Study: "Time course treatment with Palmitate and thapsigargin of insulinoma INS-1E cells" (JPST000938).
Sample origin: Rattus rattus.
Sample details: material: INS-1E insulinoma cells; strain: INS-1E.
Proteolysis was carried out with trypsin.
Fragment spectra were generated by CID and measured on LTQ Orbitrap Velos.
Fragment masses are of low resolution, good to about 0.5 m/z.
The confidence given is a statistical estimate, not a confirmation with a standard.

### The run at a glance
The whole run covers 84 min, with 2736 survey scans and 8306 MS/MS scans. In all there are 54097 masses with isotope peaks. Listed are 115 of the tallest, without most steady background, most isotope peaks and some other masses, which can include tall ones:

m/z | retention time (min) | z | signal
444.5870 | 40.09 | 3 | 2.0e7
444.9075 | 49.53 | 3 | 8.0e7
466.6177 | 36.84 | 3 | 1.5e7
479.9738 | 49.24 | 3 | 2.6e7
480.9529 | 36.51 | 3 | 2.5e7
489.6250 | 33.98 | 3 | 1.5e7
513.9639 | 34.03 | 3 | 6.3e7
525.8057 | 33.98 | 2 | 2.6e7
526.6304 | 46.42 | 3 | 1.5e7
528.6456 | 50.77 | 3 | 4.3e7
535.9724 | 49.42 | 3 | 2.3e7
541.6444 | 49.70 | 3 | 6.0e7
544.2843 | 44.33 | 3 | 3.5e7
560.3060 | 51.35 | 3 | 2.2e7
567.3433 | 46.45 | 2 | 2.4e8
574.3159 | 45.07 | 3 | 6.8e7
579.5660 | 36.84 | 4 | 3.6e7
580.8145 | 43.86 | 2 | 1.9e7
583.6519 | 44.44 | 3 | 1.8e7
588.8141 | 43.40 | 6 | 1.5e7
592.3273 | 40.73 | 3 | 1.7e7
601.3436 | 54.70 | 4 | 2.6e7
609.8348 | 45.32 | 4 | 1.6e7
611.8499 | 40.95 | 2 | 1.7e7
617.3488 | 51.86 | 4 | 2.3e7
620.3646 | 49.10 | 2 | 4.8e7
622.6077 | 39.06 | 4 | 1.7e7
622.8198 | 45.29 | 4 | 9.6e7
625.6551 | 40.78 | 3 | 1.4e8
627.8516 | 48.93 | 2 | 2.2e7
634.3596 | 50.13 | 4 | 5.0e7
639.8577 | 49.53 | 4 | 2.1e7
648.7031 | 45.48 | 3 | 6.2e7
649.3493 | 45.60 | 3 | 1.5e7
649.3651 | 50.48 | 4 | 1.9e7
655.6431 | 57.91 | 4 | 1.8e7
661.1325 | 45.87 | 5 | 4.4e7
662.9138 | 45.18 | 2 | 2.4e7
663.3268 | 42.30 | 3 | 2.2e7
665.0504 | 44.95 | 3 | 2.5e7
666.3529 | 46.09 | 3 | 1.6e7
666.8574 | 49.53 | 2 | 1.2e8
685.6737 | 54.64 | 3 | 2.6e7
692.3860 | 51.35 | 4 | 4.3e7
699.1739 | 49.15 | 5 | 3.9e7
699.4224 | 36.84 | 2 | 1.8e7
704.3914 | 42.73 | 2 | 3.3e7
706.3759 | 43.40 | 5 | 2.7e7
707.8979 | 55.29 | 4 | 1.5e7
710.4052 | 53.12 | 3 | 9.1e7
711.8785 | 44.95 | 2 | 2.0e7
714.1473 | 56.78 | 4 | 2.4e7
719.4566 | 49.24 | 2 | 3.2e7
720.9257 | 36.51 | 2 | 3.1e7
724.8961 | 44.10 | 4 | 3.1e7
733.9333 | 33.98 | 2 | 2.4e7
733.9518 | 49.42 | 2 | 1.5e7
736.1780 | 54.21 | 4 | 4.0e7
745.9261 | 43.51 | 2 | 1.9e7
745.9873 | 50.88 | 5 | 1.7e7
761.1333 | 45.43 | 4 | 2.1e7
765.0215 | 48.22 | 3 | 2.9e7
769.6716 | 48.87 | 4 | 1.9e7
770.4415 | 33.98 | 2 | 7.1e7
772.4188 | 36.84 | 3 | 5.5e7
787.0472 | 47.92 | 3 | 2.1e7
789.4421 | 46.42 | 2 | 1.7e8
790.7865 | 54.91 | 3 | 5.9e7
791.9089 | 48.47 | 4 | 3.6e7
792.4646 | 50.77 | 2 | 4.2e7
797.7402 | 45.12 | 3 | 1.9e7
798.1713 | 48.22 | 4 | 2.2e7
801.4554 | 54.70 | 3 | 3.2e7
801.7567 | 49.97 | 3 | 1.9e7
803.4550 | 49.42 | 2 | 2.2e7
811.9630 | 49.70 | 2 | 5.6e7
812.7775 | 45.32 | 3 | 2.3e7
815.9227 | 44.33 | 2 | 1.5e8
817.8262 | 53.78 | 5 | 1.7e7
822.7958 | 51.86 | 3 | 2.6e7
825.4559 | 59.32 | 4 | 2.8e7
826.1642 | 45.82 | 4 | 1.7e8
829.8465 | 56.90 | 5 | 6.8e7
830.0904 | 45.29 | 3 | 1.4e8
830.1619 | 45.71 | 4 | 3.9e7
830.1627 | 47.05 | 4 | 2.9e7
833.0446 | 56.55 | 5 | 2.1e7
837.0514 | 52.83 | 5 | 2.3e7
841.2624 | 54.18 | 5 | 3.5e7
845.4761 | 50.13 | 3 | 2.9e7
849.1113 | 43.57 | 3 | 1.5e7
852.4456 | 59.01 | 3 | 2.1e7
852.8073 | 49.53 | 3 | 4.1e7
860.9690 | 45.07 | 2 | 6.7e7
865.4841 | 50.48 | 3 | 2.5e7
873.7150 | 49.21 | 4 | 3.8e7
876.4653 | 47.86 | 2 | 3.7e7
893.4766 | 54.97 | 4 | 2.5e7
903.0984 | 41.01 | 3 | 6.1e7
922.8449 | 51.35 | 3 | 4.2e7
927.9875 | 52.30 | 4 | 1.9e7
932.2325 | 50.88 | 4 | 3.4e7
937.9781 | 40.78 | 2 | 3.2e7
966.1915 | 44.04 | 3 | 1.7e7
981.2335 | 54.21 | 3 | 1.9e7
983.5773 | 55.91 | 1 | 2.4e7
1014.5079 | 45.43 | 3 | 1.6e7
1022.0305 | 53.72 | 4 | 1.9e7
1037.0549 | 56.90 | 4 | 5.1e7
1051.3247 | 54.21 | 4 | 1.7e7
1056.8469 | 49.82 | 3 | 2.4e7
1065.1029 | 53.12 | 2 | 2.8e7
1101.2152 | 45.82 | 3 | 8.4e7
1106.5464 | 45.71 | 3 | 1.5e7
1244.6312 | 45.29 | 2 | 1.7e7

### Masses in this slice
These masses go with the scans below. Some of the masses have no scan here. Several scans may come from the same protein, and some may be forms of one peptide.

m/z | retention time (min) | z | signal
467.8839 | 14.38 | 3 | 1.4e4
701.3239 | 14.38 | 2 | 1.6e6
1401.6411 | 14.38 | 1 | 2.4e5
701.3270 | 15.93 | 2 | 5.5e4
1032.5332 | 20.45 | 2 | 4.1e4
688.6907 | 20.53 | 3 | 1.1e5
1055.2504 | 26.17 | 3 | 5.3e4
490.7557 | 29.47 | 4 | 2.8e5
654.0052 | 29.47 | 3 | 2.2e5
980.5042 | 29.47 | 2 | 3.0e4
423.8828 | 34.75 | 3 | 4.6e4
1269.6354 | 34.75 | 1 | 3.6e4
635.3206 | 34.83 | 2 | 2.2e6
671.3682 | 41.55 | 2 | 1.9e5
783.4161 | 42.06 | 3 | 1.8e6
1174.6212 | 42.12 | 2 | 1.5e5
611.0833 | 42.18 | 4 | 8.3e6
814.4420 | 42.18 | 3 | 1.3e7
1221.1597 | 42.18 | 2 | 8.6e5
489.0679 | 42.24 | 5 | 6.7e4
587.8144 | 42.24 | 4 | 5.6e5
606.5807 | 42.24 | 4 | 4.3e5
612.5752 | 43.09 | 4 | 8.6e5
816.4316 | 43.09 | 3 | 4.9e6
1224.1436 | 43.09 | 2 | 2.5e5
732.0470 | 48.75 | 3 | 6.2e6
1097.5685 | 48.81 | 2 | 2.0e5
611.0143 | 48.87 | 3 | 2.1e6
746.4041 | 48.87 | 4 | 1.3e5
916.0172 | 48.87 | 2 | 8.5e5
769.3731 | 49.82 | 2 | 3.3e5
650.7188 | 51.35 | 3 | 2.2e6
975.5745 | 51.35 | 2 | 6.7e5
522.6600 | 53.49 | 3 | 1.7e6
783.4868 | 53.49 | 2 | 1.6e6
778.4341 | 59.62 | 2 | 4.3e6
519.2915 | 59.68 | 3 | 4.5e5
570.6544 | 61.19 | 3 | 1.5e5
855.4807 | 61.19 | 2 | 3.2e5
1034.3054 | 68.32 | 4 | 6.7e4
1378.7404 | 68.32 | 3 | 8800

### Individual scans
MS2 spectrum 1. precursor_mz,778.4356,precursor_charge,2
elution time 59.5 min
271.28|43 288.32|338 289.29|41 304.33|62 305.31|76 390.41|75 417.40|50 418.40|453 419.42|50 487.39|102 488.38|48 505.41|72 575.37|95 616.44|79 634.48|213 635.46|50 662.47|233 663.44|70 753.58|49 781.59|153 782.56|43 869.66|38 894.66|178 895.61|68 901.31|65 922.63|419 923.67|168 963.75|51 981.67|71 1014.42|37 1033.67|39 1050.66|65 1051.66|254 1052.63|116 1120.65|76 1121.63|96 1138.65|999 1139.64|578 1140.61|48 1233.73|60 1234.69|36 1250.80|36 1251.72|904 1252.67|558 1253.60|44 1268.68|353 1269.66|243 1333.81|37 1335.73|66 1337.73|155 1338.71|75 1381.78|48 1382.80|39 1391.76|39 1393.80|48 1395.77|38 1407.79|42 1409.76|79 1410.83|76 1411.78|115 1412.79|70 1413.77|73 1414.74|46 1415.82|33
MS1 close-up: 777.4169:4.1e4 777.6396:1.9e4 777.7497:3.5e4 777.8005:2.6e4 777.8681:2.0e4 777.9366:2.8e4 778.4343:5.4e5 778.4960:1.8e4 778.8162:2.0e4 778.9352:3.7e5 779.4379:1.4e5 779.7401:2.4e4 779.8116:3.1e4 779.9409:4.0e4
Fragment matches: 271.28 is y2-NH3, 288.32 is y2, 390.41 is a1, 417.40 is y3, 418.40 is b1, 419.42 is b1 isotope, 487.39 is b2-H2O, 505.41 is b2, 575.37 is y5, 616.44 is b3-H2O, 634.48 is b3, 635.46 is b3 isotope, 662.47 is y6, 663.44 is y6 isotope, 753.58 is a4, 781.59 is b4, 782.56 is b4 isotope, 894.66 is b5, 895.61 is b5 isotope, 922.63 is y8, 923.67 is y8 isotope, 963.75 is b6-H2O, 981.67 is b6, 1033.67 is y9-H2O, 1050.66 is b7-H2O, 1051.66 is y9, 1052.63 is y9 isotope, 1120.65 is y10-H2O, 1121.63 is y10-NH3 or b8-H2O, 1138.65 is y10, 1250.80 is b9-H2O, 1268.68 is b9, 1269.66 is b9 isotope, 1381.78 is b10, 1382.80 is b10 isotope
Proposed peptides:
1. (itraq8)-LSEFLSSAEIR - almost certain, 99%
Source protein: ATP-binding cassette sub-family C member 8 (Abcc8, Q09429, Rattus norvegicus)

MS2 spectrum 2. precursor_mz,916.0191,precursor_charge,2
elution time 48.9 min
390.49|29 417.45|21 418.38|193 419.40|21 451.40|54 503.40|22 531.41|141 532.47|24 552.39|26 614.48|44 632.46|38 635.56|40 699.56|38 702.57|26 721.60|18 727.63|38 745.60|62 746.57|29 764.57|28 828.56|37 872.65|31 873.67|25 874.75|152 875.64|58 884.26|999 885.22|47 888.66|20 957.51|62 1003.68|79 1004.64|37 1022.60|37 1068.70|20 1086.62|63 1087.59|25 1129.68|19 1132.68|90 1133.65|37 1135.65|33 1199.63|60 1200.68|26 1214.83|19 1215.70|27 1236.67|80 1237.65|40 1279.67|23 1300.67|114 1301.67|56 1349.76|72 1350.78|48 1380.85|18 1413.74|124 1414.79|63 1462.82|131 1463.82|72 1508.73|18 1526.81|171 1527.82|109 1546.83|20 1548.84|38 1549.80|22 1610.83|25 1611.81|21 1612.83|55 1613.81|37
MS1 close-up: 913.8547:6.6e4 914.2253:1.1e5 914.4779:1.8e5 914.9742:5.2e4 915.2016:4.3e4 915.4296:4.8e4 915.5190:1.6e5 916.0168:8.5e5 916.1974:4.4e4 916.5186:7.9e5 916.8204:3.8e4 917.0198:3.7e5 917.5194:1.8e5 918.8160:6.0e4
Fragment matches: 390.49 is a1, 418.38 is b1, 419.40 is b1 isotope, 451.40 is y1, 503.40 is a2, 531.41 is b2, 532.47 is b2 isotope, 552.39 is y2, 614.48 is b3-H2O, 632.46 is b3, 699.56 is y3, 727.63 is b4-H2O, 745.60 is b4, 746.57 is b4 isotope, 828.56 is y4, 874.75 is b5, 875.64 is b5 isotope, 957.51 is y5, 1003.68 is b6, 1004.64 is b6 isotope, 1086.62 is y6, 1087.59 is y6 isotope, 1132.68 is b7, 1133.65 is b7 isotope, 1199.63 is y7, 1200.68 is y7 isotope, 1279.67 is b8, 1300.67 is y8, 1301.67 is y8 isotope, 1380.85 is b9, 1413.74 is y9, 1414.79 is y9 isotope
Proposed peptides:
1. (itraq8)-LITLEEEM(ox)TK(itraq8) - almost certain, 99%
Source protein: Protein disulfide-isomerase (P4hb, P04785, Rattus norvegicus)

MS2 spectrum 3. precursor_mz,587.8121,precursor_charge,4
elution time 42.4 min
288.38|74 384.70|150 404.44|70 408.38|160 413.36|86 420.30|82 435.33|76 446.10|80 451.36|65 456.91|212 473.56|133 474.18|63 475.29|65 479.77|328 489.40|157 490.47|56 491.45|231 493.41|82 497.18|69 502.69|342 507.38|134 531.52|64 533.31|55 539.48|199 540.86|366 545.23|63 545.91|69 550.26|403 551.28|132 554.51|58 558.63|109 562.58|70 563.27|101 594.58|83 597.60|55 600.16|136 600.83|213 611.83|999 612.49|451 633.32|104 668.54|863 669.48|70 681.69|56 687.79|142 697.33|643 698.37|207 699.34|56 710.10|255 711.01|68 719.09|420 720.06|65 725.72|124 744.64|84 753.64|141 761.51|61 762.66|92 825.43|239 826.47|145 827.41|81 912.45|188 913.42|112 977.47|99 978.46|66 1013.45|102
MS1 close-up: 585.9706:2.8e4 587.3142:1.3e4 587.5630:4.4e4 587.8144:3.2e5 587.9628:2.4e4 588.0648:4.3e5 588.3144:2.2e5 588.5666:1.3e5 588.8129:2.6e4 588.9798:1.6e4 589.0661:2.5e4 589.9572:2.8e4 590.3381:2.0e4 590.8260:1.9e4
Fragment matches: 288.38 is y2, 413.36 is y6++, 420.30 is b1, 435.33 is y3, 456.91 is y7++, 491.45 is b3++, 507.38 is y8++, 533.31 is y4-NH3, 540.86 is b4++, 550.26 is y4, 551.28 is y4 isotope, 611.83 is b6++, 668.54 is b7++, 697.33 is y5, 698.37 is y5 isotope, 710.10 is b8-H2O++, 719.09 is b8++, 753.64 is b9-H2O++, 762.66 is b9++, 825.43 is y6, 912.45 is y7, 913.42 is y7 isotope, 1013.45 is y8
Proposed peptides:
1. (itraq8)-DK(itraq8)EVAALTSQM(ox)DM(ox)LR - almost certain, 99%
Source protein: CAP-GLY domain containing linker protein 2 (Clip2, G3V949, Rattus norvegicus)

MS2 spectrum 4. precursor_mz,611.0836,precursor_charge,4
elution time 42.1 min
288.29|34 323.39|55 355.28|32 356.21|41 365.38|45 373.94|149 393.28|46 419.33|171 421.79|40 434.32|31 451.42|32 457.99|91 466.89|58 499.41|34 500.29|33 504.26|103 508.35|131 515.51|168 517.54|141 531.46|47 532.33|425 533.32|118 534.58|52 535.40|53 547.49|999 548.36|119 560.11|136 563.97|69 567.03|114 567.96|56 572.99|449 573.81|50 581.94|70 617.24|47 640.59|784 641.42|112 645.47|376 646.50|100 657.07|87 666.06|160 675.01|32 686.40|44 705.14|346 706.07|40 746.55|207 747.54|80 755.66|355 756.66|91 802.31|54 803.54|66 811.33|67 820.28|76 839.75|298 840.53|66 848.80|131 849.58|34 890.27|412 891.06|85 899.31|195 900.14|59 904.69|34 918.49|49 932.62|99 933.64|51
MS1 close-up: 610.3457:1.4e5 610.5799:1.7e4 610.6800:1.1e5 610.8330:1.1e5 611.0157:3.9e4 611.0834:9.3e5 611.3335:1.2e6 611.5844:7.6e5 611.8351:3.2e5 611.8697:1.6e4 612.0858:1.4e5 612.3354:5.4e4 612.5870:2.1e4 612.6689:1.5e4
Fragment matches: 373.94 is b4++, 419.33 is b1, 504.26 is y10+++ or a2, 517.54 is b7++, 532.33 is b2, 533.32 is b2 isotope, 572.99 is b8-H2O++, 581.94 is b8++, 640.59 is y8++, 645.47 is b3, 646.50 is b3 isotope, 666.06 is b10-H2O++, 705.14 is y9++, 746.55 is b4, 747.54 is b4 isotope, 755.66 is y10++, 803.54 is b5, 848.80 is y12++, 899.31 is y13++, 932.62 is b6, 933.64 is b6 isotope
Proposed peptides:
1. (itraq8)-NLLTGETEADPEM(ox)IK(itraq8)R - almost certain, 99%
Source protein: CLPTM1 regulator of GABA type A receptor forward trafficking (Clptm1, A0ABK0M049, Rattus norvegicus)

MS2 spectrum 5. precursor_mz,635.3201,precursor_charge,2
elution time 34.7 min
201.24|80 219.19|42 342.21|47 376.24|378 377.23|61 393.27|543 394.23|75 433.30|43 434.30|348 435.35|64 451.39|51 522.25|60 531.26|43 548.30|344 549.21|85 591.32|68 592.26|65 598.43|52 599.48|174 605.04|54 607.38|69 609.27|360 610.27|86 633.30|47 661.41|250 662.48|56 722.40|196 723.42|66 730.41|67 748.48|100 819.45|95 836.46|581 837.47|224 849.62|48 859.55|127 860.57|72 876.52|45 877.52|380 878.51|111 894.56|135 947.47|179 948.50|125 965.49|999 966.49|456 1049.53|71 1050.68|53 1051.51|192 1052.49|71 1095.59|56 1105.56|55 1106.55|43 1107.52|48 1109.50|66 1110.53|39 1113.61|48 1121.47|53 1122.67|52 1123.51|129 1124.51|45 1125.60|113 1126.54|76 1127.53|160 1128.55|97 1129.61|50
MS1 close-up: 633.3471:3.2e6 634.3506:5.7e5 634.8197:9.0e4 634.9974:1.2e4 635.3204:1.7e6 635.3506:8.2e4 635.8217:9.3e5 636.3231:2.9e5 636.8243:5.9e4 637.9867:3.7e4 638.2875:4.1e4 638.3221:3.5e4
Fragment matches: 376.24 is y2-NH3, 377.23 is y2-NH3 isotope, 393.27 is y2, 394.23 is y2 isotope, 434.30 is b1, 435.35 is b1 isotope, 522.25 is y3, 531.26 is b2-NH3, 548.30 is b2, 549.21 is b2 isotope, 591.32 is y4-H2O, 609.27 is y4, 610.27 is y4 isotope, 661.41 is b3, 662.48 is b3 isotope, 722.40 is y5, 723.42 is y5 isotope, 730.41 is b4-H2O, 748.48 is b4, 819.45 is y6-NH3, 836.46 is y6, 837.47 is y6 isotope, 859.55 is b5-H2O, 877.52 is b5, 878.51 is b5 isotope, 1095.59 is b6
Proposed peptides:
1. (itraq8)-ENISEW(diox)R - highly likely, 90%
Source protein: Ribose-phosphate pyrophosphokinase 1 (Prps1, P60892, Rattus norvegicus)

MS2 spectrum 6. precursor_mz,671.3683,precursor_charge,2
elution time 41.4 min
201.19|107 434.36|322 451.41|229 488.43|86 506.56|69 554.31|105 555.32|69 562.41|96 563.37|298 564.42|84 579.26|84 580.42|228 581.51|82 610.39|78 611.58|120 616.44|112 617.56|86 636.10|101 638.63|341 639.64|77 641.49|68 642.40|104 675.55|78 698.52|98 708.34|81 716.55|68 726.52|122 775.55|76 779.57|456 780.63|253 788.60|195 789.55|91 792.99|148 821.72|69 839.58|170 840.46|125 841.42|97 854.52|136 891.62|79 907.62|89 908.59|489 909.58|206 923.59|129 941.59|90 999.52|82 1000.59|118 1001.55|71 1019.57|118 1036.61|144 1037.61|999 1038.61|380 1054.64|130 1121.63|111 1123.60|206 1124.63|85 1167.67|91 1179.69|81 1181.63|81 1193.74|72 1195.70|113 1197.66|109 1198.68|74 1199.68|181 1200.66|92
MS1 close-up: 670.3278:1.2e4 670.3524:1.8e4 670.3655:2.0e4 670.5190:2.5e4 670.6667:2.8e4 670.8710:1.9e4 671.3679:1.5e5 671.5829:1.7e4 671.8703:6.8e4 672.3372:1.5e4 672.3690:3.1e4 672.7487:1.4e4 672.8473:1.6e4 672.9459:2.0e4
Fragment matches: 434.36 is b1, 488.43 is y4, 563.37 is b2, 564.42 is b2 isotope, 616.44 is y5, 698.52 is a3, 726.52 is b3, 779.57 is y6, 780.63 is y6 isotope, 854.52 is b4, 891.62 is y7-NH3, 908.59 is y7, 909.58 is y7 isotope, 923.59 is b5-H2O, 941.59 is b5, 1036.61 is b6-H2O, 1037.61 is b6-NH3, 1038.61 is b6-NH3 isotope, 1054.64 is b6, 1167.67 is b7
Proposed peptides:
1. (itraq8)-EEYQSLIR - almost certain, 99%
Source protein: Ubiquitin-fold modifier-conjugating enzyme 1 (Ufc1, Q6BBI8, Rattus norvegicus)

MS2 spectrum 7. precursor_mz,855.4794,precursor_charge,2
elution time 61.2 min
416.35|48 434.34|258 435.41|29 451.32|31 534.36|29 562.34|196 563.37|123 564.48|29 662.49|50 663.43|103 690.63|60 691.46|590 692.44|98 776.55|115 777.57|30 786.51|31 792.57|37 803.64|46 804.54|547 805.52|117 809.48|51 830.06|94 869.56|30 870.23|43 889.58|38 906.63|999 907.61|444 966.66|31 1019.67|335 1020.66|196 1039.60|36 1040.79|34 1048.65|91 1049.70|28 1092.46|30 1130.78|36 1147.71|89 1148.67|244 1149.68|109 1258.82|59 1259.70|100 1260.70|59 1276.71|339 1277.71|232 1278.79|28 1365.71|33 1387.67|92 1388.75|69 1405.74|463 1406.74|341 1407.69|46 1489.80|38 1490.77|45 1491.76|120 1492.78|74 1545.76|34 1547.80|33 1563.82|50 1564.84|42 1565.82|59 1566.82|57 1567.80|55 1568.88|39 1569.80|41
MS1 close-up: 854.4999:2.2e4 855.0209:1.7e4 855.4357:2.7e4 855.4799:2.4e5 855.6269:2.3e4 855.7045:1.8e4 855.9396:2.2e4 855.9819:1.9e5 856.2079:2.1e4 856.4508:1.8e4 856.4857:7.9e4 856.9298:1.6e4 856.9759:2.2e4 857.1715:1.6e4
Fragment matches: 416.35 is y4, 434.34 is b1, 435.41 is b1 isotope, 534.36 is a2, 562.34 is b2, 563.37 is y5, 564.48 is y5 isotope, 662.49 is y6, 663.43 is a3, 691.46 is b3, 692.44 is b3 isotope, 776.55 is a4, 786.51 is b4-H2O, 792.57 is y7-NH3, 804.54 is b4, 805.52 is b4 isotope, 809.48 is y7, 889.58 is y8-NH3, 906.63 is y8, 907.61 is y8 isotope, 1019.67 is y9, 1020.66 is y9 isotope, 1048.65 is b6, 1049.70 is b6 isotope, 1147.71 is b7, 1148.67 is y10, 1149.68 is y10 isotope, 1258.82 is y11-H2O, 1259.70 is y11-NH3, 1260.70 is y11-NH3 isotope, 1276.71 is y11, 1365.71 is b9
Proposed peptides:
1. (itraq8)-EQEIPFVFALGR - almost certain, 99%
Source protein: SECIS binding protein 2-like (Secisbp2l, D4A7V0, Rattus norvegicus)

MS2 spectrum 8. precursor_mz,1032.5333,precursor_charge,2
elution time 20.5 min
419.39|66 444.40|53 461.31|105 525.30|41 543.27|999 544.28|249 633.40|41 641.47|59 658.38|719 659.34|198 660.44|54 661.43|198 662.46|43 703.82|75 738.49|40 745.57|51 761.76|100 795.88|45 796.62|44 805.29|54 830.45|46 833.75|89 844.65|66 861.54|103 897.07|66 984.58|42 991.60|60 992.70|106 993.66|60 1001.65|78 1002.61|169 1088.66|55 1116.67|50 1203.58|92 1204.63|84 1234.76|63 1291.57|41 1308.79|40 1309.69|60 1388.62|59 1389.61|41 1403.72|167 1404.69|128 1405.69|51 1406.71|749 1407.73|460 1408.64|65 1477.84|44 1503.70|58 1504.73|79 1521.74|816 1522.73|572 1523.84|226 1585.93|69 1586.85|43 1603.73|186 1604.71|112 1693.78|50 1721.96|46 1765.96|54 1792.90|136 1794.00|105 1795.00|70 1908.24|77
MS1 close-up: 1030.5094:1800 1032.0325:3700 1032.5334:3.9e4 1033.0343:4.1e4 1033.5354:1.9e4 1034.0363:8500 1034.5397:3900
Fragment matches: 461.31 is b1, 525.30 is y5-H2O, 543.27 is y5, 544.28 is y5 isotope, 633.40 is a3, 641.47 is y6-NH3, 658.38 is y6, 659.34 is y6 isotope, 661.43 is b3, 662.46 is b3 isotope, 703.82 is b11++, 830.45 is y8, 861.54 is b5, 991.60 is a7, 1001.65 is b7-H2O, 1002.61 is b7-NH3, 1088.66 is b8-H2O, 1116.67 is y11, 1203.58 is y12, 1204.63 is y12 isotope, 1234.76 is b9, 1291.57 is b10, 1388.62 is b11-H2O, 1403.72 is y14, 1404.69 is y14 isotope, 1406.71 is b11, 1407.73 is b11 isotope, 1503.70 is b12-H2O, 1504.73 is b12-NH3, 1521.74 is b12, 1522.73 is b12 isotope, 1603.73 is y16, 1604.71 is y16 isotope, 1693.78 is a14, 1721.96 is b14, 1792.90 is b15, 1794.00 is b15 isotope
Proposed peptides:
1. (itraq8)-RAETVSASQGDDSIAPR - almost certain, 99%
Source protein: AT hook containing transcription factor 1 (Ahctf1, A0A0G2K160, Rattus norvegicus)

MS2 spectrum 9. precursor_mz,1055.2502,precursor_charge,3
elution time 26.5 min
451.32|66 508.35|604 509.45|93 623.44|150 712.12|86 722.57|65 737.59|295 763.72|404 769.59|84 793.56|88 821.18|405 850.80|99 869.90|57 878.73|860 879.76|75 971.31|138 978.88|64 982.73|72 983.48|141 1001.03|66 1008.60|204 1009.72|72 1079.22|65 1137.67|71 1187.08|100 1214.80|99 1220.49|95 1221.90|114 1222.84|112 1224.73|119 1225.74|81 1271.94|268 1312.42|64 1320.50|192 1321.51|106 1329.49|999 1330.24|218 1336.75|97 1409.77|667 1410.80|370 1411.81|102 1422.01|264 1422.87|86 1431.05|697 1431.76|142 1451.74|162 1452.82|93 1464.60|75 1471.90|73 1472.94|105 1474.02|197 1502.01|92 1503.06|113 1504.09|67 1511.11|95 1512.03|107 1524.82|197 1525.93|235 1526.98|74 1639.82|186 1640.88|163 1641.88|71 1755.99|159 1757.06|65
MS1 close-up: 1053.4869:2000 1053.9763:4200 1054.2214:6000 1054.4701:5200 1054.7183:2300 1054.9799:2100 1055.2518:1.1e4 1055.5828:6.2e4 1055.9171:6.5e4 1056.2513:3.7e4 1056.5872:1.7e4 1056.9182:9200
Fragment matches: 451.32 is y1, 508.35 is y2, 509.45 is y2 isotope, 737.59 is b1, 763.72 is b5++, 821.18 is b6++, 878.73 is b7++, 971.31 is b9++, 1079.22 is b11++, 1187.08 is b13++, 1271.94 is b15++, 1525.93 is b5, 1526.98 is b5 isotope, 1755.99 is b7, 1757.06 is b7 isotope
Proposed peptides:
1. (itraq8)-K(itraq8)IQK(itraq8)DDDGQSESQAVNGK(itraq8) - highly likely, 90%
Source protein: Chromogranin-A (Chga, P10354, Rattus norvegicus)

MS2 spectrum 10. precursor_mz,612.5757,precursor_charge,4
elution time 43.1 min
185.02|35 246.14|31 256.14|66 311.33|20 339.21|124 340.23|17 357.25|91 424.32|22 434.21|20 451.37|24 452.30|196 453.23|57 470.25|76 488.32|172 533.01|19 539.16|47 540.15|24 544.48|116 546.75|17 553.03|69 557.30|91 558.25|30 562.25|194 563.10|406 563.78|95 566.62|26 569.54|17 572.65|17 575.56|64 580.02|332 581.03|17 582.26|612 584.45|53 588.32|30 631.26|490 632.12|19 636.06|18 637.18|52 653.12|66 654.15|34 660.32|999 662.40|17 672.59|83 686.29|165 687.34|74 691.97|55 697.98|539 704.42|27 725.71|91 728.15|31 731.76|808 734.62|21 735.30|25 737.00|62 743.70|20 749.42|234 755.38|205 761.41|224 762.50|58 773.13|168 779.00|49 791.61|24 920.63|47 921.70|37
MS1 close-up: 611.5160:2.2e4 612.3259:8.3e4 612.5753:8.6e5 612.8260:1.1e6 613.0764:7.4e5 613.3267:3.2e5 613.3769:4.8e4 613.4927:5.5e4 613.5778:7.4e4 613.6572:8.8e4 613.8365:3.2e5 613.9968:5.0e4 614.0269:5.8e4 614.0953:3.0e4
Fragment matches: 185.02 is b2, 246.14 is y2, 256.14 is b3, 339.21 is b4-H2O, 357.25 is b4 or y3-H2O, 452.30 is b5-H2O, 453.23 is b5-H2O isotope, 470.25 is b5, 488.32 is y6++, 553.03 is y7++, 557.30 is b6, 558.25 is b6 isotope, 563.10 is y12+++, 582.26 is y13+++, 631.26 is y14+++, 660.32 is y15+++, 672.59 is b13++, 686.29 is b7-H2O, 687.34 is b7-H2O isotope, 697.98 is y16+++, 704.42 is b7, 731.76 is y17+++, 737.00 is b14++, 755.38 is y18+++, 761.41 is b8, 762.50 is b8 isotope
Proposed peptides:
1. (ac)-AAATLSFGPEREAEPAK(itraq8)EAR - almost certain, 99%
Source protein: Nischarin (Nisch, Q4G017, Rattus norvegicus)

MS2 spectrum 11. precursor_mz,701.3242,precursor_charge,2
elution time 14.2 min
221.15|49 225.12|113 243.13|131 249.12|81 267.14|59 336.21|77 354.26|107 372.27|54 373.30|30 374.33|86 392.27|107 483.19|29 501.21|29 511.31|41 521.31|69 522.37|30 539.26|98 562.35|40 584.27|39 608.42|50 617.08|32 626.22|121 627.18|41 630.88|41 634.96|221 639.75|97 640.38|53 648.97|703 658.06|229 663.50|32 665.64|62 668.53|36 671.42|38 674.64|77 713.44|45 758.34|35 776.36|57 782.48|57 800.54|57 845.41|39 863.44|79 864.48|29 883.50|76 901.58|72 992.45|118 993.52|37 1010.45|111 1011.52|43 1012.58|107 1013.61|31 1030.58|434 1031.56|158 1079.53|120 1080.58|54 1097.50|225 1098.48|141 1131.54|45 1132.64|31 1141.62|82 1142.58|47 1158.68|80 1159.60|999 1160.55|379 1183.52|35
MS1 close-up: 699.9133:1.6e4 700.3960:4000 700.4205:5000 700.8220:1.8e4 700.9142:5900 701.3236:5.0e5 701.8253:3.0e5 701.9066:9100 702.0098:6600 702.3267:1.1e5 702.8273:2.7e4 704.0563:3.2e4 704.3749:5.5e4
Fragment matches: 225.12 is y2-H2O, 243.13 is y2, 354.26 is y3-H2O, 372.27 is y3, 392.27 is b1, 483.19 is y4-H2O, 501.21 is y4, 511.31 is a2, 521.31 is b2-H2O, 522.37 is b2-H2O isotope, 539.26 is b2, 584.27 is y5-H2O, 608.42 is b3-H2O, 626.22 is b3, 627.18 is b3 isotope, 648.97 is b9++, 713.44 is b4, 758.34 is y7-H2O, 776.36 is y7, 782.48 is b5-H2O, 800.54 is b5, 845.41 is y8-H2O, 863.44 is y8, 864.48 is y8 isotope, 883.50 is b6-H2O, 901.58 is b6, 992.45 is y9-H2O, 993.52 is y9-H2O isotope, 1010.45 is y9, 1011.52 is y9 isotope, 1012.58 is b7-H2O, 1013.61 is b7-H2O isotope, 1030.58 is b7, 1031.56 is b7 isotope, 1131.54 is a8, 1141.62 is b8-H2O, 1142.58 is b8-H2O isotope, 1159.60 is b8, 1160.55 is b8 isotope
Proposed peptides:
1. (itraq8)-SFSSSTEEHS - almost certain, 99%
Source protein: Small glutamine-rich tetratricopeptide repeat-containing protein beta (Sgtb, Q80W98, Rattus norvegicus)

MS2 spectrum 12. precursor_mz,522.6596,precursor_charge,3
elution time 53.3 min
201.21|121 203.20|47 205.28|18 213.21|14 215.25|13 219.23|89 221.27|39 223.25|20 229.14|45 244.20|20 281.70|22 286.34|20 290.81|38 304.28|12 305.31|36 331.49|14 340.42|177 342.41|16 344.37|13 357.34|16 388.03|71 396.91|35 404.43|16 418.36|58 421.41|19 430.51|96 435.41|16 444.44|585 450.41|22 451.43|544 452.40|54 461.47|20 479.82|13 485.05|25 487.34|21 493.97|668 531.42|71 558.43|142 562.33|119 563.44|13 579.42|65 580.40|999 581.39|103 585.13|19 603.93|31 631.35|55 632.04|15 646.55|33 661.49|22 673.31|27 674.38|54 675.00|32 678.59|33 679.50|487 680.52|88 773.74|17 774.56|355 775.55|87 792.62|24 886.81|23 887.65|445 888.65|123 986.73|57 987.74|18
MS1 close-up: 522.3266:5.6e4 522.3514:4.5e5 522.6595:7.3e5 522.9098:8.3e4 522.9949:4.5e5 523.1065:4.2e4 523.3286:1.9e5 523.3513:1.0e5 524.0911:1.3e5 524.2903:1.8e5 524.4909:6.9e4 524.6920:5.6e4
Fragment matches: 290.81 is y2++, 340.42 is y3++, 396.91 is y4++, 418.36 is b1, 444.44 is b5++, 451.43 is y1, 452.40 is y1 isotope, 485.05 is b6-H2O++, 493.97 is b6++, 531.42 is b2, 558.43 is b7++, 562.33 is y2-H2O, 563.44 is y2-H2O isotope, 580.40 is y2, 581.39 is y2 isotope, 646.55 is b3, 661.49 is y3-H2O, 679.50 is y3, 680.52 is y3 isotope, 774.56 is b4, 775.55 is b4 isotope, 792.62 is y4, 887.65 is b5, 888.65 is b5 isotope, 986.73 is b6, 987.74 is b6 isotope
Proposed peptides:
1. (itraq8)-LLDQIVEK(itraq8) - highly likely, 95%
Source protein: Far upstream element-binding protein 1 (Fubp1, Q32PX7, Rattus norvegicus)

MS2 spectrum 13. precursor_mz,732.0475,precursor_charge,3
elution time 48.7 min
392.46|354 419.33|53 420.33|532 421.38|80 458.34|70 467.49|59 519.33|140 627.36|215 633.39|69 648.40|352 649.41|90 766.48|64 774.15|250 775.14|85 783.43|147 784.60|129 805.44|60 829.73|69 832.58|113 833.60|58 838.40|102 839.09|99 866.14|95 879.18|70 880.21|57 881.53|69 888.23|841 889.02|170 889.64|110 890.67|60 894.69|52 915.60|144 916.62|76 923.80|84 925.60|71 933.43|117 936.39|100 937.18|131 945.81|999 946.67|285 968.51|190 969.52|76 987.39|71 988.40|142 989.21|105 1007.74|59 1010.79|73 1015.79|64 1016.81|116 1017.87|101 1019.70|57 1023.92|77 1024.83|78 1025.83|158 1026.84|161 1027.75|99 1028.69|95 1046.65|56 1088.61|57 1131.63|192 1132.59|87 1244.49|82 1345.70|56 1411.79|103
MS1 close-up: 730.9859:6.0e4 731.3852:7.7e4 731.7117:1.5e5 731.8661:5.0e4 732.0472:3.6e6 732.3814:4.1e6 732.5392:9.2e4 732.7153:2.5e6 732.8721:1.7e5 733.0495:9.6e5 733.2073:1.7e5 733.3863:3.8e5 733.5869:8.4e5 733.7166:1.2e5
Fragment matches: 392.46 is y6++ or a1, 420.33 is b1, 421.38 is b1 isotope, 519.33 is b2, 627.36 is y5, 648.40 is b3, 649.41 is b3 isotope, 766.48 is y6-NH3, 774.15 is y13++, 783.43 is y6, 832.58 is b5, 833.60 is b5 isotope, 838.40 is y14++, 866.14 is b12++, 879.18 is y15-H2O++, 881.53 is y7-NH3, 888.23 is y15++, 915.60 is b6-H2O, 933.43 is b6, 968.51 is y8-NH3, 969.52 is y8-NH3 isotope, 1010.79 is b15++, 1046.65 is b7, 1345.70 is y11-NH3, 1411.79 is b10
Proposed peptides:
1. (itraq8)-DVEALTLYSDRYTTSR - almost certain, 99%
Source protein: Store-operated calcium entry-associated regulatory factor (Saraf, Q6AYN2, Rattus norvegicus)

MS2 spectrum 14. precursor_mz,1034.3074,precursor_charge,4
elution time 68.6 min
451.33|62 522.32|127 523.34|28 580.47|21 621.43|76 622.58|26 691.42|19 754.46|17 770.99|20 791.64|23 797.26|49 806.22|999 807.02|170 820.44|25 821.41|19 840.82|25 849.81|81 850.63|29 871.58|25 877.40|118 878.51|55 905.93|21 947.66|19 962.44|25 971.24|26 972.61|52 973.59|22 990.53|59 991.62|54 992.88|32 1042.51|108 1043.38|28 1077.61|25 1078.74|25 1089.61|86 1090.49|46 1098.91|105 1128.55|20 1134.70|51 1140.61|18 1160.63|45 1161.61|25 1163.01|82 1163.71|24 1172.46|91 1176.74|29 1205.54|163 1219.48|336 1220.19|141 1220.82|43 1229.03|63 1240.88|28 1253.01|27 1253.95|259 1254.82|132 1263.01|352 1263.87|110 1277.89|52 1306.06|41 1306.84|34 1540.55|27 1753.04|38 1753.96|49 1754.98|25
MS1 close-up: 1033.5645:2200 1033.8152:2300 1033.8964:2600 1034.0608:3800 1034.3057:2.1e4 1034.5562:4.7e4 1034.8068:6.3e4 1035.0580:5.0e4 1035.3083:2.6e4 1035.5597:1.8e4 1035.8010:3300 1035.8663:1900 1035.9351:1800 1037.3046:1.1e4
Fragment matches: 451.33 is y1, 522.32 is y2, 523.34 is y2 isotope, 580.47 is b2, 621.43 is y3, 622.58 is y3 isotope, 791.64 is y5, 806.22 is y12++, 849.81 is y13++, 871.58 is b4, 972.61 is b5, 973.59 is b5 isotope, 1042.51 is b16++, 1089.61 is b17-H2O++, 1098.91 is b17++, 1140.61 is b7, 1163.01 is b18++, 1219.48 is b19++, 1253.95 is b20-H2O++, 1263.01 is b20++, 1753.04 is b13, 1753.96 is b13 isotope
Proposed peptides:
1. (itraq8)-QFYQTPALSAELVC(cam)AVLQLSPPEHTEEGLVAK(itraq8) - highly likely, 90%
Source protein: Ring finger protein 213 (Rnf213, A0A8I6AKP6, Rattus norvegicus)

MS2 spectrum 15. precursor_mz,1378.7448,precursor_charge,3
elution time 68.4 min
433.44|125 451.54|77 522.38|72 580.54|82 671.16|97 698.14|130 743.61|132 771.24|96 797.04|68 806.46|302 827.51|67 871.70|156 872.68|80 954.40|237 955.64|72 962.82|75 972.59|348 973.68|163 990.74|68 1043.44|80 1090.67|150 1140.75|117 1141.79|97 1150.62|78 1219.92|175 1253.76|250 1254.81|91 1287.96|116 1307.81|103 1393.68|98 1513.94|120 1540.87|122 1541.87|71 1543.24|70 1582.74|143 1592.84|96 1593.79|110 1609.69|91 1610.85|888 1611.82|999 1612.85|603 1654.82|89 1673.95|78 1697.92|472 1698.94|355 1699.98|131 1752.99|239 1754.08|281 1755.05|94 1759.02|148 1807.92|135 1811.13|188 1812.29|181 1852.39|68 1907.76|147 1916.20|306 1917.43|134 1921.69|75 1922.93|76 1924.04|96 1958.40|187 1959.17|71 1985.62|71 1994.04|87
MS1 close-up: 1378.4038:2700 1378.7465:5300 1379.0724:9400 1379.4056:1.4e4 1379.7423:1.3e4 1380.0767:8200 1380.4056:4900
The same neutral mass as scan 14, in a different charge state and at about the same time. Shared peaks include that scan's b2, b4, b5, b7, b13, y1 and y2.
Fragment matches: 433.44 is b1, 451.54 is y1, 522.38 is y2, 580.54 is b2, 671.16 is b9++, 743.61 is b3, 771.24 is b11++, 827.51 is b12++, 871.70 is b4, 872.68 is b4 isotope, 972.59 is b5, 973.68 is b5 isotope, 1140.75 is b7, 1141.79 is b7 isotope, 1150.62 is y8, 1253.76 is b8, 1254.81 is b8 isotope, 1287.96 is y9, 1393.68 is b10-H2O, 1513.94 is y11, 1540.87 is b11, 1541.87 is b11 isotope, 1543.24 is b25++, 1592.84 is y12-H2O, 1593.79 is y12-NH3, 1610.85 is y12, 1611.82 is y12 isotope, 1697.92 is y13, 1698.94 is y13 isotope, 1752.99 is b13, 1754.08 is b13 isotope, 1811.13 is y14, 1812.29 is y14 isotope
Proposed peptides:
1. (itraq8)-QFYQTPALSAELVC(cam)AVLQLSPPEHTEEGLVAK(itraq8) - highly likely, 90%
Source protein: Ring finger protein 213 (Rnf213, A0A8I6AKP6, Rattus norvegicus)

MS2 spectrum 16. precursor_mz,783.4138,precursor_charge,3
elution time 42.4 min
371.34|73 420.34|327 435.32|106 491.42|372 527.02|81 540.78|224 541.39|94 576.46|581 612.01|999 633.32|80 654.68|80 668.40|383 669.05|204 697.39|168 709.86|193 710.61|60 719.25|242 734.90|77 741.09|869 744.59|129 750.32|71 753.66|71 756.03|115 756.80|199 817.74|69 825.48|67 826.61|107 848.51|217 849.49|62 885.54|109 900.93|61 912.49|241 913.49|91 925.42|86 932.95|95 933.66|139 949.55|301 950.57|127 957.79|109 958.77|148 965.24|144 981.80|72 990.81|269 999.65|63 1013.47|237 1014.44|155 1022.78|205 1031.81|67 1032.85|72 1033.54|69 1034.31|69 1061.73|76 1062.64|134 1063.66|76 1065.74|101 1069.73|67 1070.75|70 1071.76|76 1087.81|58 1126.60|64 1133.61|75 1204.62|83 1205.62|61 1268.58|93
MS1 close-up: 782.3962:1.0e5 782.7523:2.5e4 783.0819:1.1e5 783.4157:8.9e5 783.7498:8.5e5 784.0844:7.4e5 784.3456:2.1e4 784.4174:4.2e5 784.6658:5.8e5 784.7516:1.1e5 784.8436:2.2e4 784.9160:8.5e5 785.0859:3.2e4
Same neutral mass as scan 3, at another charge and at about the same time. Shared peaks include that scan's b6++, b7++, b8++, y3, y5, y6, y7 and y8.
Fragment matches: 420.34 is b1, 435.32 is y3, 491.42 is b3++, 540.78 is b4++, 576.46 is b5++, 612.01 is b6++, 668.40 is b7++, 697.39 is y5, 719.25 is b8++, 753.66 is b9-H2O++, 817.74 is b10-H2O++, 825.48 is y6, 826.61 is b10++, 912.49 is y7, 913.49 is y7 isotope, 957.79 is b12++, 965.24 is y14++, 981.80 is b3, 1013.47 is y8, 1014.44 is y8 isotope, 1062.64 is b4-H2O, 1087.81 is b14++, 1126.60 is y9, 1268.58 is y11
Proposed peptides:
1. (itraq8)-DK(itraq8)EVAALTSQM(ox)DM(ox)LR - almost certain, 99%
Source protein: CAP-GLY domain containing linker protein 2 (Clip2, G3V949, Rattus norvegicus)

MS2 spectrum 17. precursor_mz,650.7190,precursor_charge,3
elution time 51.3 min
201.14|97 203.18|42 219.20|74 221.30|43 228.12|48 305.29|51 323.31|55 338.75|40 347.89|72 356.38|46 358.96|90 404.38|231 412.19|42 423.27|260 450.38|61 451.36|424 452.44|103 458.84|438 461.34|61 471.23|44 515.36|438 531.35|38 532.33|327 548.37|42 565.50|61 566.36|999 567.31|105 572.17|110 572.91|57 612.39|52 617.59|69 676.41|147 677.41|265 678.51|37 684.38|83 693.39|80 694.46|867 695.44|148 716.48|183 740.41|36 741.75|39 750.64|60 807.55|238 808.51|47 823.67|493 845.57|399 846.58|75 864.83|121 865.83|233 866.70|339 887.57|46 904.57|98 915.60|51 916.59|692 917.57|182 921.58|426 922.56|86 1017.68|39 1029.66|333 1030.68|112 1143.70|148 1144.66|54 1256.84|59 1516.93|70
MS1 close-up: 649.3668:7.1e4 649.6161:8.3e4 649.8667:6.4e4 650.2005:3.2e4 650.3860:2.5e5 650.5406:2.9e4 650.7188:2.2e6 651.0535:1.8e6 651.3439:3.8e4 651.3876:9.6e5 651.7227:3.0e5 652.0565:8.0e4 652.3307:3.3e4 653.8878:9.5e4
Fragment matches: 347.89 is y3++, 358.96 is b4++, 404.38 is b1 or y4++, 423.27 is b5++, 451.36 is y1, 452.44 is y1 isotope, 458.84 is b6++, 461.34 is y5++, 515.36 is b7++, 532.33 is b2, 548.37 is y2-H2O, 566.36 is y2, 567.31 is y2 isotope, 572.17 is b8++, 676.41 is y3-H2O, 677.41 is y3-NH3, 678.51 is y3-NH3 isotope, 684.38 is b10-H2O++ or b10-NH3++, 694.46 is y3, 695.44 is y3 isotope, 716.48 is b4, 750.64 is b11++, 807.55 is y4, 808.51 is y4 isotope, 845.57 is b5, 846.58 is b5 isotope, 904.57 is y5-NH3, 916.59 is b6, 917.57 is b6 isotope, 921.58 is y5, 922.56 is y5 isotope, 1017.68 is y6-NH3, 1029.66 is b7, 1030.68 is b7 isotope, 1143.70 is b8, 1144.66 is b8 isotope, 1256.84 is b9
Proposed peptides:
1. (itraq8)-VQIAEAINLQDK(itraq8) - almost certain, 99%
Source protein: GTPase activating protein and VPS9 domains 1 (Gapvd1, A0A8I5Y674, Rattus norvegicus)

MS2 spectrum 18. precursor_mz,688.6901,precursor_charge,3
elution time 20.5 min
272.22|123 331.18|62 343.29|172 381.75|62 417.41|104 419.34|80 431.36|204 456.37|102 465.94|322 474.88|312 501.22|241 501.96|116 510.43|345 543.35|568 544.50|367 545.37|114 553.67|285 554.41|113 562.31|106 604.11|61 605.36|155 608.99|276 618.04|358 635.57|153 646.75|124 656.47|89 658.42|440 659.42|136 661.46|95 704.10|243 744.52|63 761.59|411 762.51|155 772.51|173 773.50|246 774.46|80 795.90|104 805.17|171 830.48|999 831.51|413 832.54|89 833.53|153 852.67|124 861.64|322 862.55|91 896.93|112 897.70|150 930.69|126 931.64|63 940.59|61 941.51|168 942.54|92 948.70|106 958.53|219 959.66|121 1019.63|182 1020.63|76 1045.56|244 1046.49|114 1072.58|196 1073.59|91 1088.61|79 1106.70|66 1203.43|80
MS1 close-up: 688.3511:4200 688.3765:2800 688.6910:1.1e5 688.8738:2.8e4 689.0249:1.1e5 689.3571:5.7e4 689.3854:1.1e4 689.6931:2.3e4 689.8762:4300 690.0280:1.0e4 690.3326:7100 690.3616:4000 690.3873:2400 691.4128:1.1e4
Same neutral mass as scan 8, at another charge and at about the same time. The peaks in common include that scan's b3, b11++, y5, y6 and y8.
Fragment matches: 272.22 is y2, 331.18 is b3++, 343.29 is y3, 381.75 is b4++, 431.36 is b5++, 456.37 is y4, 474.88 is b6++, 510.43 is b7++, 543.35 is y5, 608.99 is b9-H2O++, 618.04 is b9++, 646.75 is b10++, 658.42 is y6, 659.42 is y6 isotope, 661.46 is b3, 704.10 is b11++, 744.52 is b4-H2O, 761.59 is b12++, 773.50 is y7, 774.46 is y7 isotope, 805.17 is b13++, 830.48 is y8, 831.51 is y8 isotope, 852.67 is b14-H2O++, 861.64 is b14++ or b5, 896.93 is b15++, 930.69 is b6-H2O, 940.59 is y9-H2O, 941.51 is y9-NH3, 942.54 is y9-NH3 isotope, 948.70 is b6, 958.53 is y9, 959.66 is y9 isotope, 1019.63 is b7, 1020.63 is b7 isotope, 1045.56 is y10, 1046.49 is y10 isotope, 1088.61 is b8-H2O, 1106.70 is b8
Proposed peptides:
1. (itraq8)-RAETVSASQGDDSIAPR - almost certain, 99%
Source protein: AT hook containing transcription factor 1 (Ahctf1, A0A0G2K160, Rattus norvegicus)

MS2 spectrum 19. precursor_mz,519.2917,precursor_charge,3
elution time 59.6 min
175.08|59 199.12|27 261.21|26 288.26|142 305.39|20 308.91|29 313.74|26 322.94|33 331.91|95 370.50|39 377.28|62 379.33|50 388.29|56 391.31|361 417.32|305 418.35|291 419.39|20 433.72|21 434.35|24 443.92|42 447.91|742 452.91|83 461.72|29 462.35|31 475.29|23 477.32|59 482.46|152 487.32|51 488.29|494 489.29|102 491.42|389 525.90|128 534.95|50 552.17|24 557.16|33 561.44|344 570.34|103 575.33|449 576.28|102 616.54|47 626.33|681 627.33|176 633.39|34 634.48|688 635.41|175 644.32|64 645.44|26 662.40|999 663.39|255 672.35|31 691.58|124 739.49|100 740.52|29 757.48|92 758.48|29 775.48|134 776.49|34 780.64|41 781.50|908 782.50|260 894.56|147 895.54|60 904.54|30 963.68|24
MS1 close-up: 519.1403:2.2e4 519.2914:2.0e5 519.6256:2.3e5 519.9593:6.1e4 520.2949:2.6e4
Same neutral mass as scan 1, in a different charge state and at about the same time. The peaks in common include scan 1's b3, b4, b5, y2, y3, y5 and y6.
Fragment matches: 175.08 is y1, 288.26 is y2, 331.91 is y6++, 388.29 is y7++, 391.31 is b4++, 417.32 is y3, 447.91 is b5++, 452.91 is y8-H2O++, 461.72 is y8++, 477.32 is a2, 482.46 is b6-H2O++, 487.32 is b2-H2O, 488.29 is y4, 489.29 is y4 isotope, 491.42 is b6++, 525.90 is b7-H2O++, 534.95 is b7++, 575.33 is y5, 576.28 is y5 isotope, 634.48 is b3, 635.41 is b3 isotope, 662.40 is y6, 663.39 is y6 isotope, 691.58 is b10++, 757.48 is y7-H2O, 775.48 is y7, 776.49 is y7 isotope, 781.50 is b4, 782.50 is b4 isotope, 894.56 is b5, 895.54 is b5 isotope, 904.54 is y8-H2O
Proposed peptides:
1. (itraq8)-LSEFLSSAEIR - almost certain, 99%
Source protein: ATP-binding cassette sub-family C member 8 (Abcc8, Q09429, Rattus norvegicus)

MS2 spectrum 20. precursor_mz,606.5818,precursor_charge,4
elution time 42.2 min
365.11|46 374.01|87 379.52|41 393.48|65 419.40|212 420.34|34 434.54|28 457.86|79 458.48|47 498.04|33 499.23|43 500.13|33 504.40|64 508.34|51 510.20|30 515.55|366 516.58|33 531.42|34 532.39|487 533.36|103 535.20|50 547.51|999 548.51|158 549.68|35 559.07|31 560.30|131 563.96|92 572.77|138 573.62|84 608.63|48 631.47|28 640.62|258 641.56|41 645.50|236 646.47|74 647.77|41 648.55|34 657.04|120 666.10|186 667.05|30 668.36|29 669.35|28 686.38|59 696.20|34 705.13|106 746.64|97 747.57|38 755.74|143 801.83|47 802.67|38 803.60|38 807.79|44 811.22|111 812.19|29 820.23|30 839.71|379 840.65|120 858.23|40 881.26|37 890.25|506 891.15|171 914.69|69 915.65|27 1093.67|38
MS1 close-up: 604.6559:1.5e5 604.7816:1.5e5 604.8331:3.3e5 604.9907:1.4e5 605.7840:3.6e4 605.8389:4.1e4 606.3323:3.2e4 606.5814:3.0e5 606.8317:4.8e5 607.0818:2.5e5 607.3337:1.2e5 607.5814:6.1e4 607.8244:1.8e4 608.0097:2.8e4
Relative to scan 4, the neutral mass is about 18.01 Da lighter. The peaks in common include that scan's b1, b2, b3, b4, b4++, y8++, y9++ and y10++. Moved by the same mass, divided by the ion's charge: scan 4's b6 to 914.69, b8++ to 572.77, y12++ to 839.71, y13++ to 890.25.
Fragment matches: 374.01 is b4++, 419.40 is b1, 420.34 is b1 isotope, 515.55 is b2-NH3, 516.58 is b2-NH3 isotope, 532.39 is b2, 533.36 is b2 isotope, 547.51 is y6++, 560.30 is y12+++, 563.96 is b8-H2O++, 572.77 is b8++, 640.62 is y8++, 645.50 is b3, 646.47 is b3 isotope, 657.04 is b10-H2O++, 666.10 is b10++, 705.13 is y9++, 746.64 is b4, 747.57 is b4 isotope, 755.74 is y10++, 811.22 is y11++, 839.71 is y12++, 890.25 is y13++, 914.69 is b6, 915.65 is b6 isotope, 1093.67 is y6
Proposed peptides:
1. (itraq8)-NLLTGE(-h2o)TEADPEM(ox)IK(itraq8)R - more likely than not, 70%
2. (itraq8)-NLLT(-h2o)GETEADPEM(ox)IK(itraq8)R - less likely, 10%
Too few site-determining ions to place the modification firmly.
Source protein: CLPTM1 regulator of GABA type A receptor forward trafficking (Clptm1, A0ABK0M049, Rattus norvegicus), if the peptide is right

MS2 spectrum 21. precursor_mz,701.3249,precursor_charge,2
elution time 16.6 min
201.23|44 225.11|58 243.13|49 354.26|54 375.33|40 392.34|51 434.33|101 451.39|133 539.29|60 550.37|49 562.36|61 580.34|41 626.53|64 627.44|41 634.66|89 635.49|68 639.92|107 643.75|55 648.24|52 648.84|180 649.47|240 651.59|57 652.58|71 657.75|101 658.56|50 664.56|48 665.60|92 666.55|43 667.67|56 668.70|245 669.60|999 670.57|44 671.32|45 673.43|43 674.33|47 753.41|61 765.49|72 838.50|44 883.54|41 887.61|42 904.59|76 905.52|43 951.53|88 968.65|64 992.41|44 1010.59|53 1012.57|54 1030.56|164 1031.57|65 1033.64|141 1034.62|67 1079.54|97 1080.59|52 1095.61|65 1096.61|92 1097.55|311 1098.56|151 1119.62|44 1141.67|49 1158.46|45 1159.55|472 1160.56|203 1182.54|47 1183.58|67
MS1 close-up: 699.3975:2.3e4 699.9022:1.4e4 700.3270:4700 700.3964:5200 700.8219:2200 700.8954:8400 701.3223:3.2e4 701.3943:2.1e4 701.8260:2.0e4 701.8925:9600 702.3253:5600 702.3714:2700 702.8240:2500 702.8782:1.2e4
Same precursor as scan 11, but 2 min later. The peaks in common include scan 11's b1, b2, b3, b7, b8, b9++ and y2.
Fragment matches: 225.11 is y2-H2O, 243.13 is y2, 354.26 is y3-H2O, 392.34 is b1, 539.29 is b2, 626.53 is b3, 639.92 is b9-H2O++, 648.84 is b9++, 671.32 is y6-H2O, 883.54 is b6-H2O, 992.41 is y9-H2O, 1012.57 is b7-H2O, 1030.56 is b7, 1031.57 is b7 isotope, 1141.67 is b8-H2O, 1159.55 is b8, 1160.56 is b8 isotope
Proposed peptides:
1. (itraq8)-SFSSSTEEHS - almost certain, 99%
Source protein: Small glutamine-rich tetratricopeptide repeat-containing protein beta (Sgtb, Q80W98, Rattus norvegicus)

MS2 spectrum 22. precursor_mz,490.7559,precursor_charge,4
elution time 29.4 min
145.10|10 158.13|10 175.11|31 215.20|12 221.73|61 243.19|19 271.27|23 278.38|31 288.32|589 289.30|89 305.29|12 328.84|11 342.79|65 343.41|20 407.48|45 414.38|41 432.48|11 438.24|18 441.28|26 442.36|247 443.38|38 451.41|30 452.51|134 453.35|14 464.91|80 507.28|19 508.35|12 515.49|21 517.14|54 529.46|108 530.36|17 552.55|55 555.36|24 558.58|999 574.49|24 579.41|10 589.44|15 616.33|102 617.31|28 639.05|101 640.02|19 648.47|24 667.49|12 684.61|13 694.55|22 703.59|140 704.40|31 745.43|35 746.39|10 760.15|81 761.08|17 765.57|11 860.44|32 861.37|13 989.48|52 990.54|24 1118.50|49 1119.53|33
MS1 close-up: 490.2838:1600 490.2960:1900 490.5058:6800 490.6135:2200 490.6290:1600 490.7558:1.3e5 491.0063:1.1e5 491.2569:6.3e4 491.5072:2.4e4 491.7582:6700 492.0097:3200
Fragment matches: 175.11 is y1, 221.73 is b1++, 271.27 is y2-NH3, 278.38 is b2++, 288.32 is y2, 342.79 is b3++, 407.48 is b4++, 414.38 is a1, 442.36 is b1, 443.38 is b1 isotope, 452.51 is y8++, 464.91 is b5++, 529.46 is b6++, 555.36 is b2, 558.58 is b12+++, 574.49 is y10++, 639.05 is y11++, 703.59 is y12++, 760.15 is y13++
Proposed peptides:
1. (itraq8)-HIEEDEVRSSADLR - almost certain, 99%
Source protein: Syntaxin-3 (Stx3, Q08849, Rattus norvegicus)

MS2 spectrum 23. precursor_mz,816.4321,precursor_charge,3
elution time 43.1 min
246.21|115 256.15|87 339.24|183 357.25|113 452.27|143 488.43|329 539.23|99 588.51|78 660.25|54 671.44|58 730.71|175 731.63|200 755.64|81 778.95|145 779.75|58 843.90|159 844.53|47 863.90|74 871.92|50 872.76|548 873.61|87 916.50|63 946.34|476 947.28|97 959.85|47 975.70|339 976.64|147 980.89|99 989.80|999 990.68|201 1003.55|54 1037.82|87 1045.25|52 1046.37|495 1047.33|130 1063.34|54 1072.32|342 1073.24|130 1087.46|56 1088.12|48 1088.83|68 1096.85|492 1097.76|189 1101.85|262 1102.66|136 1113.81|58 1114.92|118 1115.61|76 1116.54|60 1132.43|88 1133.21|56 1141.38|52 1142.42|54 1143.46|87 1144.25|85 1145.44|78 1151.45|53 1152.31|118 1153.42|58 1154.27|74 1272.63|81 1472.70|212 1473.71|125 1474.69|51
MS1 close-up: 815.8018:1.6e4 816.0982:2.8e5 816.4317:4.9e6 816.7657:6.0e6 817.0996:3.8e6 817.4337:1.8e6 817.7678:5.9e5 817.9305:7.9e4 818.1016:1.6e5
Same neutral mass as scan 10, in a different charge state and at about the same time. Recurring here: scan 10's b3, y2, y6++ and y15+++.
Fragment matches: 246.21 is y2, 256.15 is b3, 339.24 is b4-H2O, 357.25 is b4, 452.27 is b5-H2O, 488.43 is y6++, 539.23 is b6-H2O, 588.51 is y8++, 660.25 is y15+++, 730.71 is y10++, 778.95 is y19+++, 843.90 is y12++, 872.76 is y13++, 946.34 is y14++, 975.70 is y6, 976.64 is y6 isotope, 989.80 is y15++, 1046.37 is y16++, 1096.85 is y17++, 1101.85 is b18++, 1132.43 is y18++, 1143.46 is b11, 1272.63 is b12, 1472.70 is b14, 1473.71 is b14 isotope
Proposed peptides:
1. (ac)-AAATLSFGPEREAEPAK(itraq8)EAR - almost certain, 99%
Source protein: Nischarin (Nisch, Q4G017, Rattus norvegicus)

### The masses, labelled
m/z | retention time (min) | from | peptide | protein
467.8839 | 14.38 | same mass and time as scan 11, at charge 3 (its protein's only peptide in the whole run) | (itraq8)-SFSSSTEEHS | Sgtb (rests on one peptide)
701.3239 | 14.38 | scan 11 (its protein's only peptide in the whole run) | (itraq8)-SFSSSTEEHS | Sgtb (rests on one peptide)
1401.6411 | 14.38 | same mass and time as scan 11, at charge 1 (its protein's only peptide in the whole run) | (itraq8)-SFSSSTEEHS | Sgtb (rests on one peptide)
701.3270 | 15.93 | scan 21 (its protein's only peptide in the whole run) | (itraq8)-SFSSSTEEHS | Sgtb (rests on one peptide)
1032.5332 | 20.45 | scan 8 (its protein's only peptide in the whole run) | (itraq8)-RAETVSASQGDDSIAPR | Ahctf1 (rests on one peptide)
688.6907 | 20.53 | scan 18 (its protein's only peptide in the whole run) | (itraq8)-RAETVSASQGDDSIAPR | Ahctf1 (rests on one peptide)
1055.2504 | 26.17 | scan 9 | (itraq8)-K(itraq8)IQK(itraq8)DDDGQSESQAVNGK(itraq8) | Chga
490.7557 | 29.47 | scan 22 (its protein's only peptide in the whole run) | (itraq8)-HIEEDEVRSSADLR | Stx3 (rests on one peptide)
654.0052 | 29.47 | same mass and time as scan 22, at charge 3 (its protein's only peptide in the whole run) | (itraq8)-HIEEDEVRSSADLR | Stx3 (rests on one peptide)
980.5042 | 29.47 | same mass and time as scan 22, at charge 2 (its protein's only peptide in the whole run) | (itraq8)-HIEEDEVRSSADLR | Stx3 (rests on one peptide)
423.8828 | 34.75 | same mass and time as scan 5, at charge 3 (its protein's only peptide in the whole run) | (itraq8)-ENISEW(diox)R | Prps1 (rests on one peptide)
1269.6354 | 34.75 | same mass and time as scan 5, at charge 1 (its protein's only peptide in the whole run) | (itraq8)-ENISEW(diox)R | Prps1 (rests on one peptide)
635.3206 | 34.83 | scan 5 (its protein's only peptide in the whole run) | (itraq8)-ENISEW(diox)R | Prps1 (rests on one peptide)
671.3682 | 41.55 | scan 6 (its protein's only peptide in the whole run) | (itraq8)-EEYQSLIR | Ufc1 (rests on one peptide)
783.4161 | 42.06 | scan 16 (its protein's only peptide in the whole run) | (itraq8)-DK(itraq8)EVAALTSQM(ox)DM(ox)LR | Clip2 (rests on one peptide)
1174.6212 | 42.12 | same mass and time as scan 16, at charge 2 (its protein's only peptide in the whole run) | (itraq8)-DK(itraq8)EVAALTSQM(ox)DM(ox)LR | Clip2 (rests on one peptide)
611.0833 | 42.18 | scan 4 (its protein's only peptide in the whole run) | (itraq8)-NLLTGETEADPEM(ox)IK(itraq8)R | Clptm1 (rests on one peptide)
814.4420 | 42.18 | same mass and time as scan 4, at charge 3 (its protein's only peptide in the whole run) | (itraq8)-NLLTGETEADPEM(ox)IK(itraq8)R | Clptm1 (rests on one peptide)
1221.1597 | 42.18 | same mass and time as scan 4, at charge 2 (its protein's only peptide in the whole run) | (itraq8)-NLLTGETEADPEM(ox)IK(itraq8)R | Clptm1 (rests on one peptide)
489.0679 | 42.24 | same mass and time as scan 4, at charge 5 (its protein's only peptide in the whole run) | (itraq8)-NLLTGETEADPEM(ox)IK(itraq8)R | Clptm1 (rests on one peptide)
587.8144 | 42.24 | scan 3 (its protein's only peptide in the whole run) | (itraq8)-DK(itraq8)EVAALTSQM(ox)DM(ox)LR | Clip2 (rests on one peptide)
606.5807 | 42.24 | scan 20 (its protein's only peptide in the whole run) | (itraq8)-NLLTGE(-h2o)TEADPEM(ox)IK(itraq8)R (uncertain) | Clptm1, if the peptide is right (rests on one peptide)
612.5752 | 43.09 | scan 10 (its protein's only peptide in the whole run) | (ac)-AAATLSFGPEREAEPAK(itraq8)EAR | Nisch (rests on one peptide)
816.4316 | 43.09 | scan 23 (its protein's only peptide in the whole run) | (ac)-AAATLSFGPEREAEPAK(itraq8)EAR | Nisch (rests on one peptide)
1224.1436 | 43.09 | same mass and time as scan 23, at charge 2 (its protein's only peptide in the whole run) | (ac)-AAATLSFGPEREAEPAK(itraq8)EAR | Nisch (rests on one peptide)
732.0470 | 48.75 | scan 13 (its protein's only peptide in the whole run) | (itraq8)-DVEALTLYSDRYTTSR | Saraf (rests on one peptide)
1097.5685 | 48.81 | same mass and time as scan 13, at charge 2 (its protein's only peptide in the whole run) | (itraq8)-DVEALTLYSDRYTTSR | Saraf (rests on one peptide)
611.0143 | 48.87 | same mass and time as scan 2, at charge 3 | (itraq8)-LITLEEEM(ox)TK(itraq8) | P4hb
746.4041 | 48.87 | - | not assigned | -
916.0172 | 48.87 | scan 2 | (itraq8)-LITLEEEM(ox)TK(itraq8) | P4hb
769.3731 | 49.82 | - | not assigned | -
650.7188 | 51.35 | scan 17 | (itraq8)-VQIAEAINLQDK(itraq8) | Gapvd1
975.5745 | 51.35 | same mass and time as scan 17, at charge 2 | (itraq8)-VQIAEAINLQDK(itraq8) | Gapvd1
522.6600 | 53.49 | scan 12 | (itraq8)-LLDQIVEK(itraq8) | Fubp1
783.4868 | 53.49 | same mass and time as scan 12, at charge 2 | (itraq8)-LLDQIVEK(itraq8) | Fubp1
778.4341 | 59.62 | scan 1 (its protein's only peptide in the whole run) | (itraq8)-LSEFLSSAEIR | Abcc8 (rests on one peptide)
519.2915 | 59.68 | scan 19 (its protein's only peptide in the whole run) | (itraq8)-LSEFLSSAEIR | Abcc8 (rests on one peptide)
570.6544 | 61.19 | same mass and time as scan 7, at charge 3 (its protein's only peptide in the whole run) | (itraq8)-EQEIPFVFALGR | Secisbp2l (rests on one peptide)
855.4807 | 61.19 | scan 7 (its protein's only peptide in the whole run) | (itraq8)-EQEIPFVFALGR | Secisbp2l (rests on one peptide)
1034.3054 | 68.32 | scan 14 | (itraq8)-QFYQTPALSAELVC(cam)AVLQLSPPEHTEEGLVAK(itraq8) | Rnf213
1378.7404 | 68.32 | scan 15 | (itraq8)-QFYQTPALSAELVC(cam)AVLQLSPPEHTEEGLVAK(itraq8) | Rnf213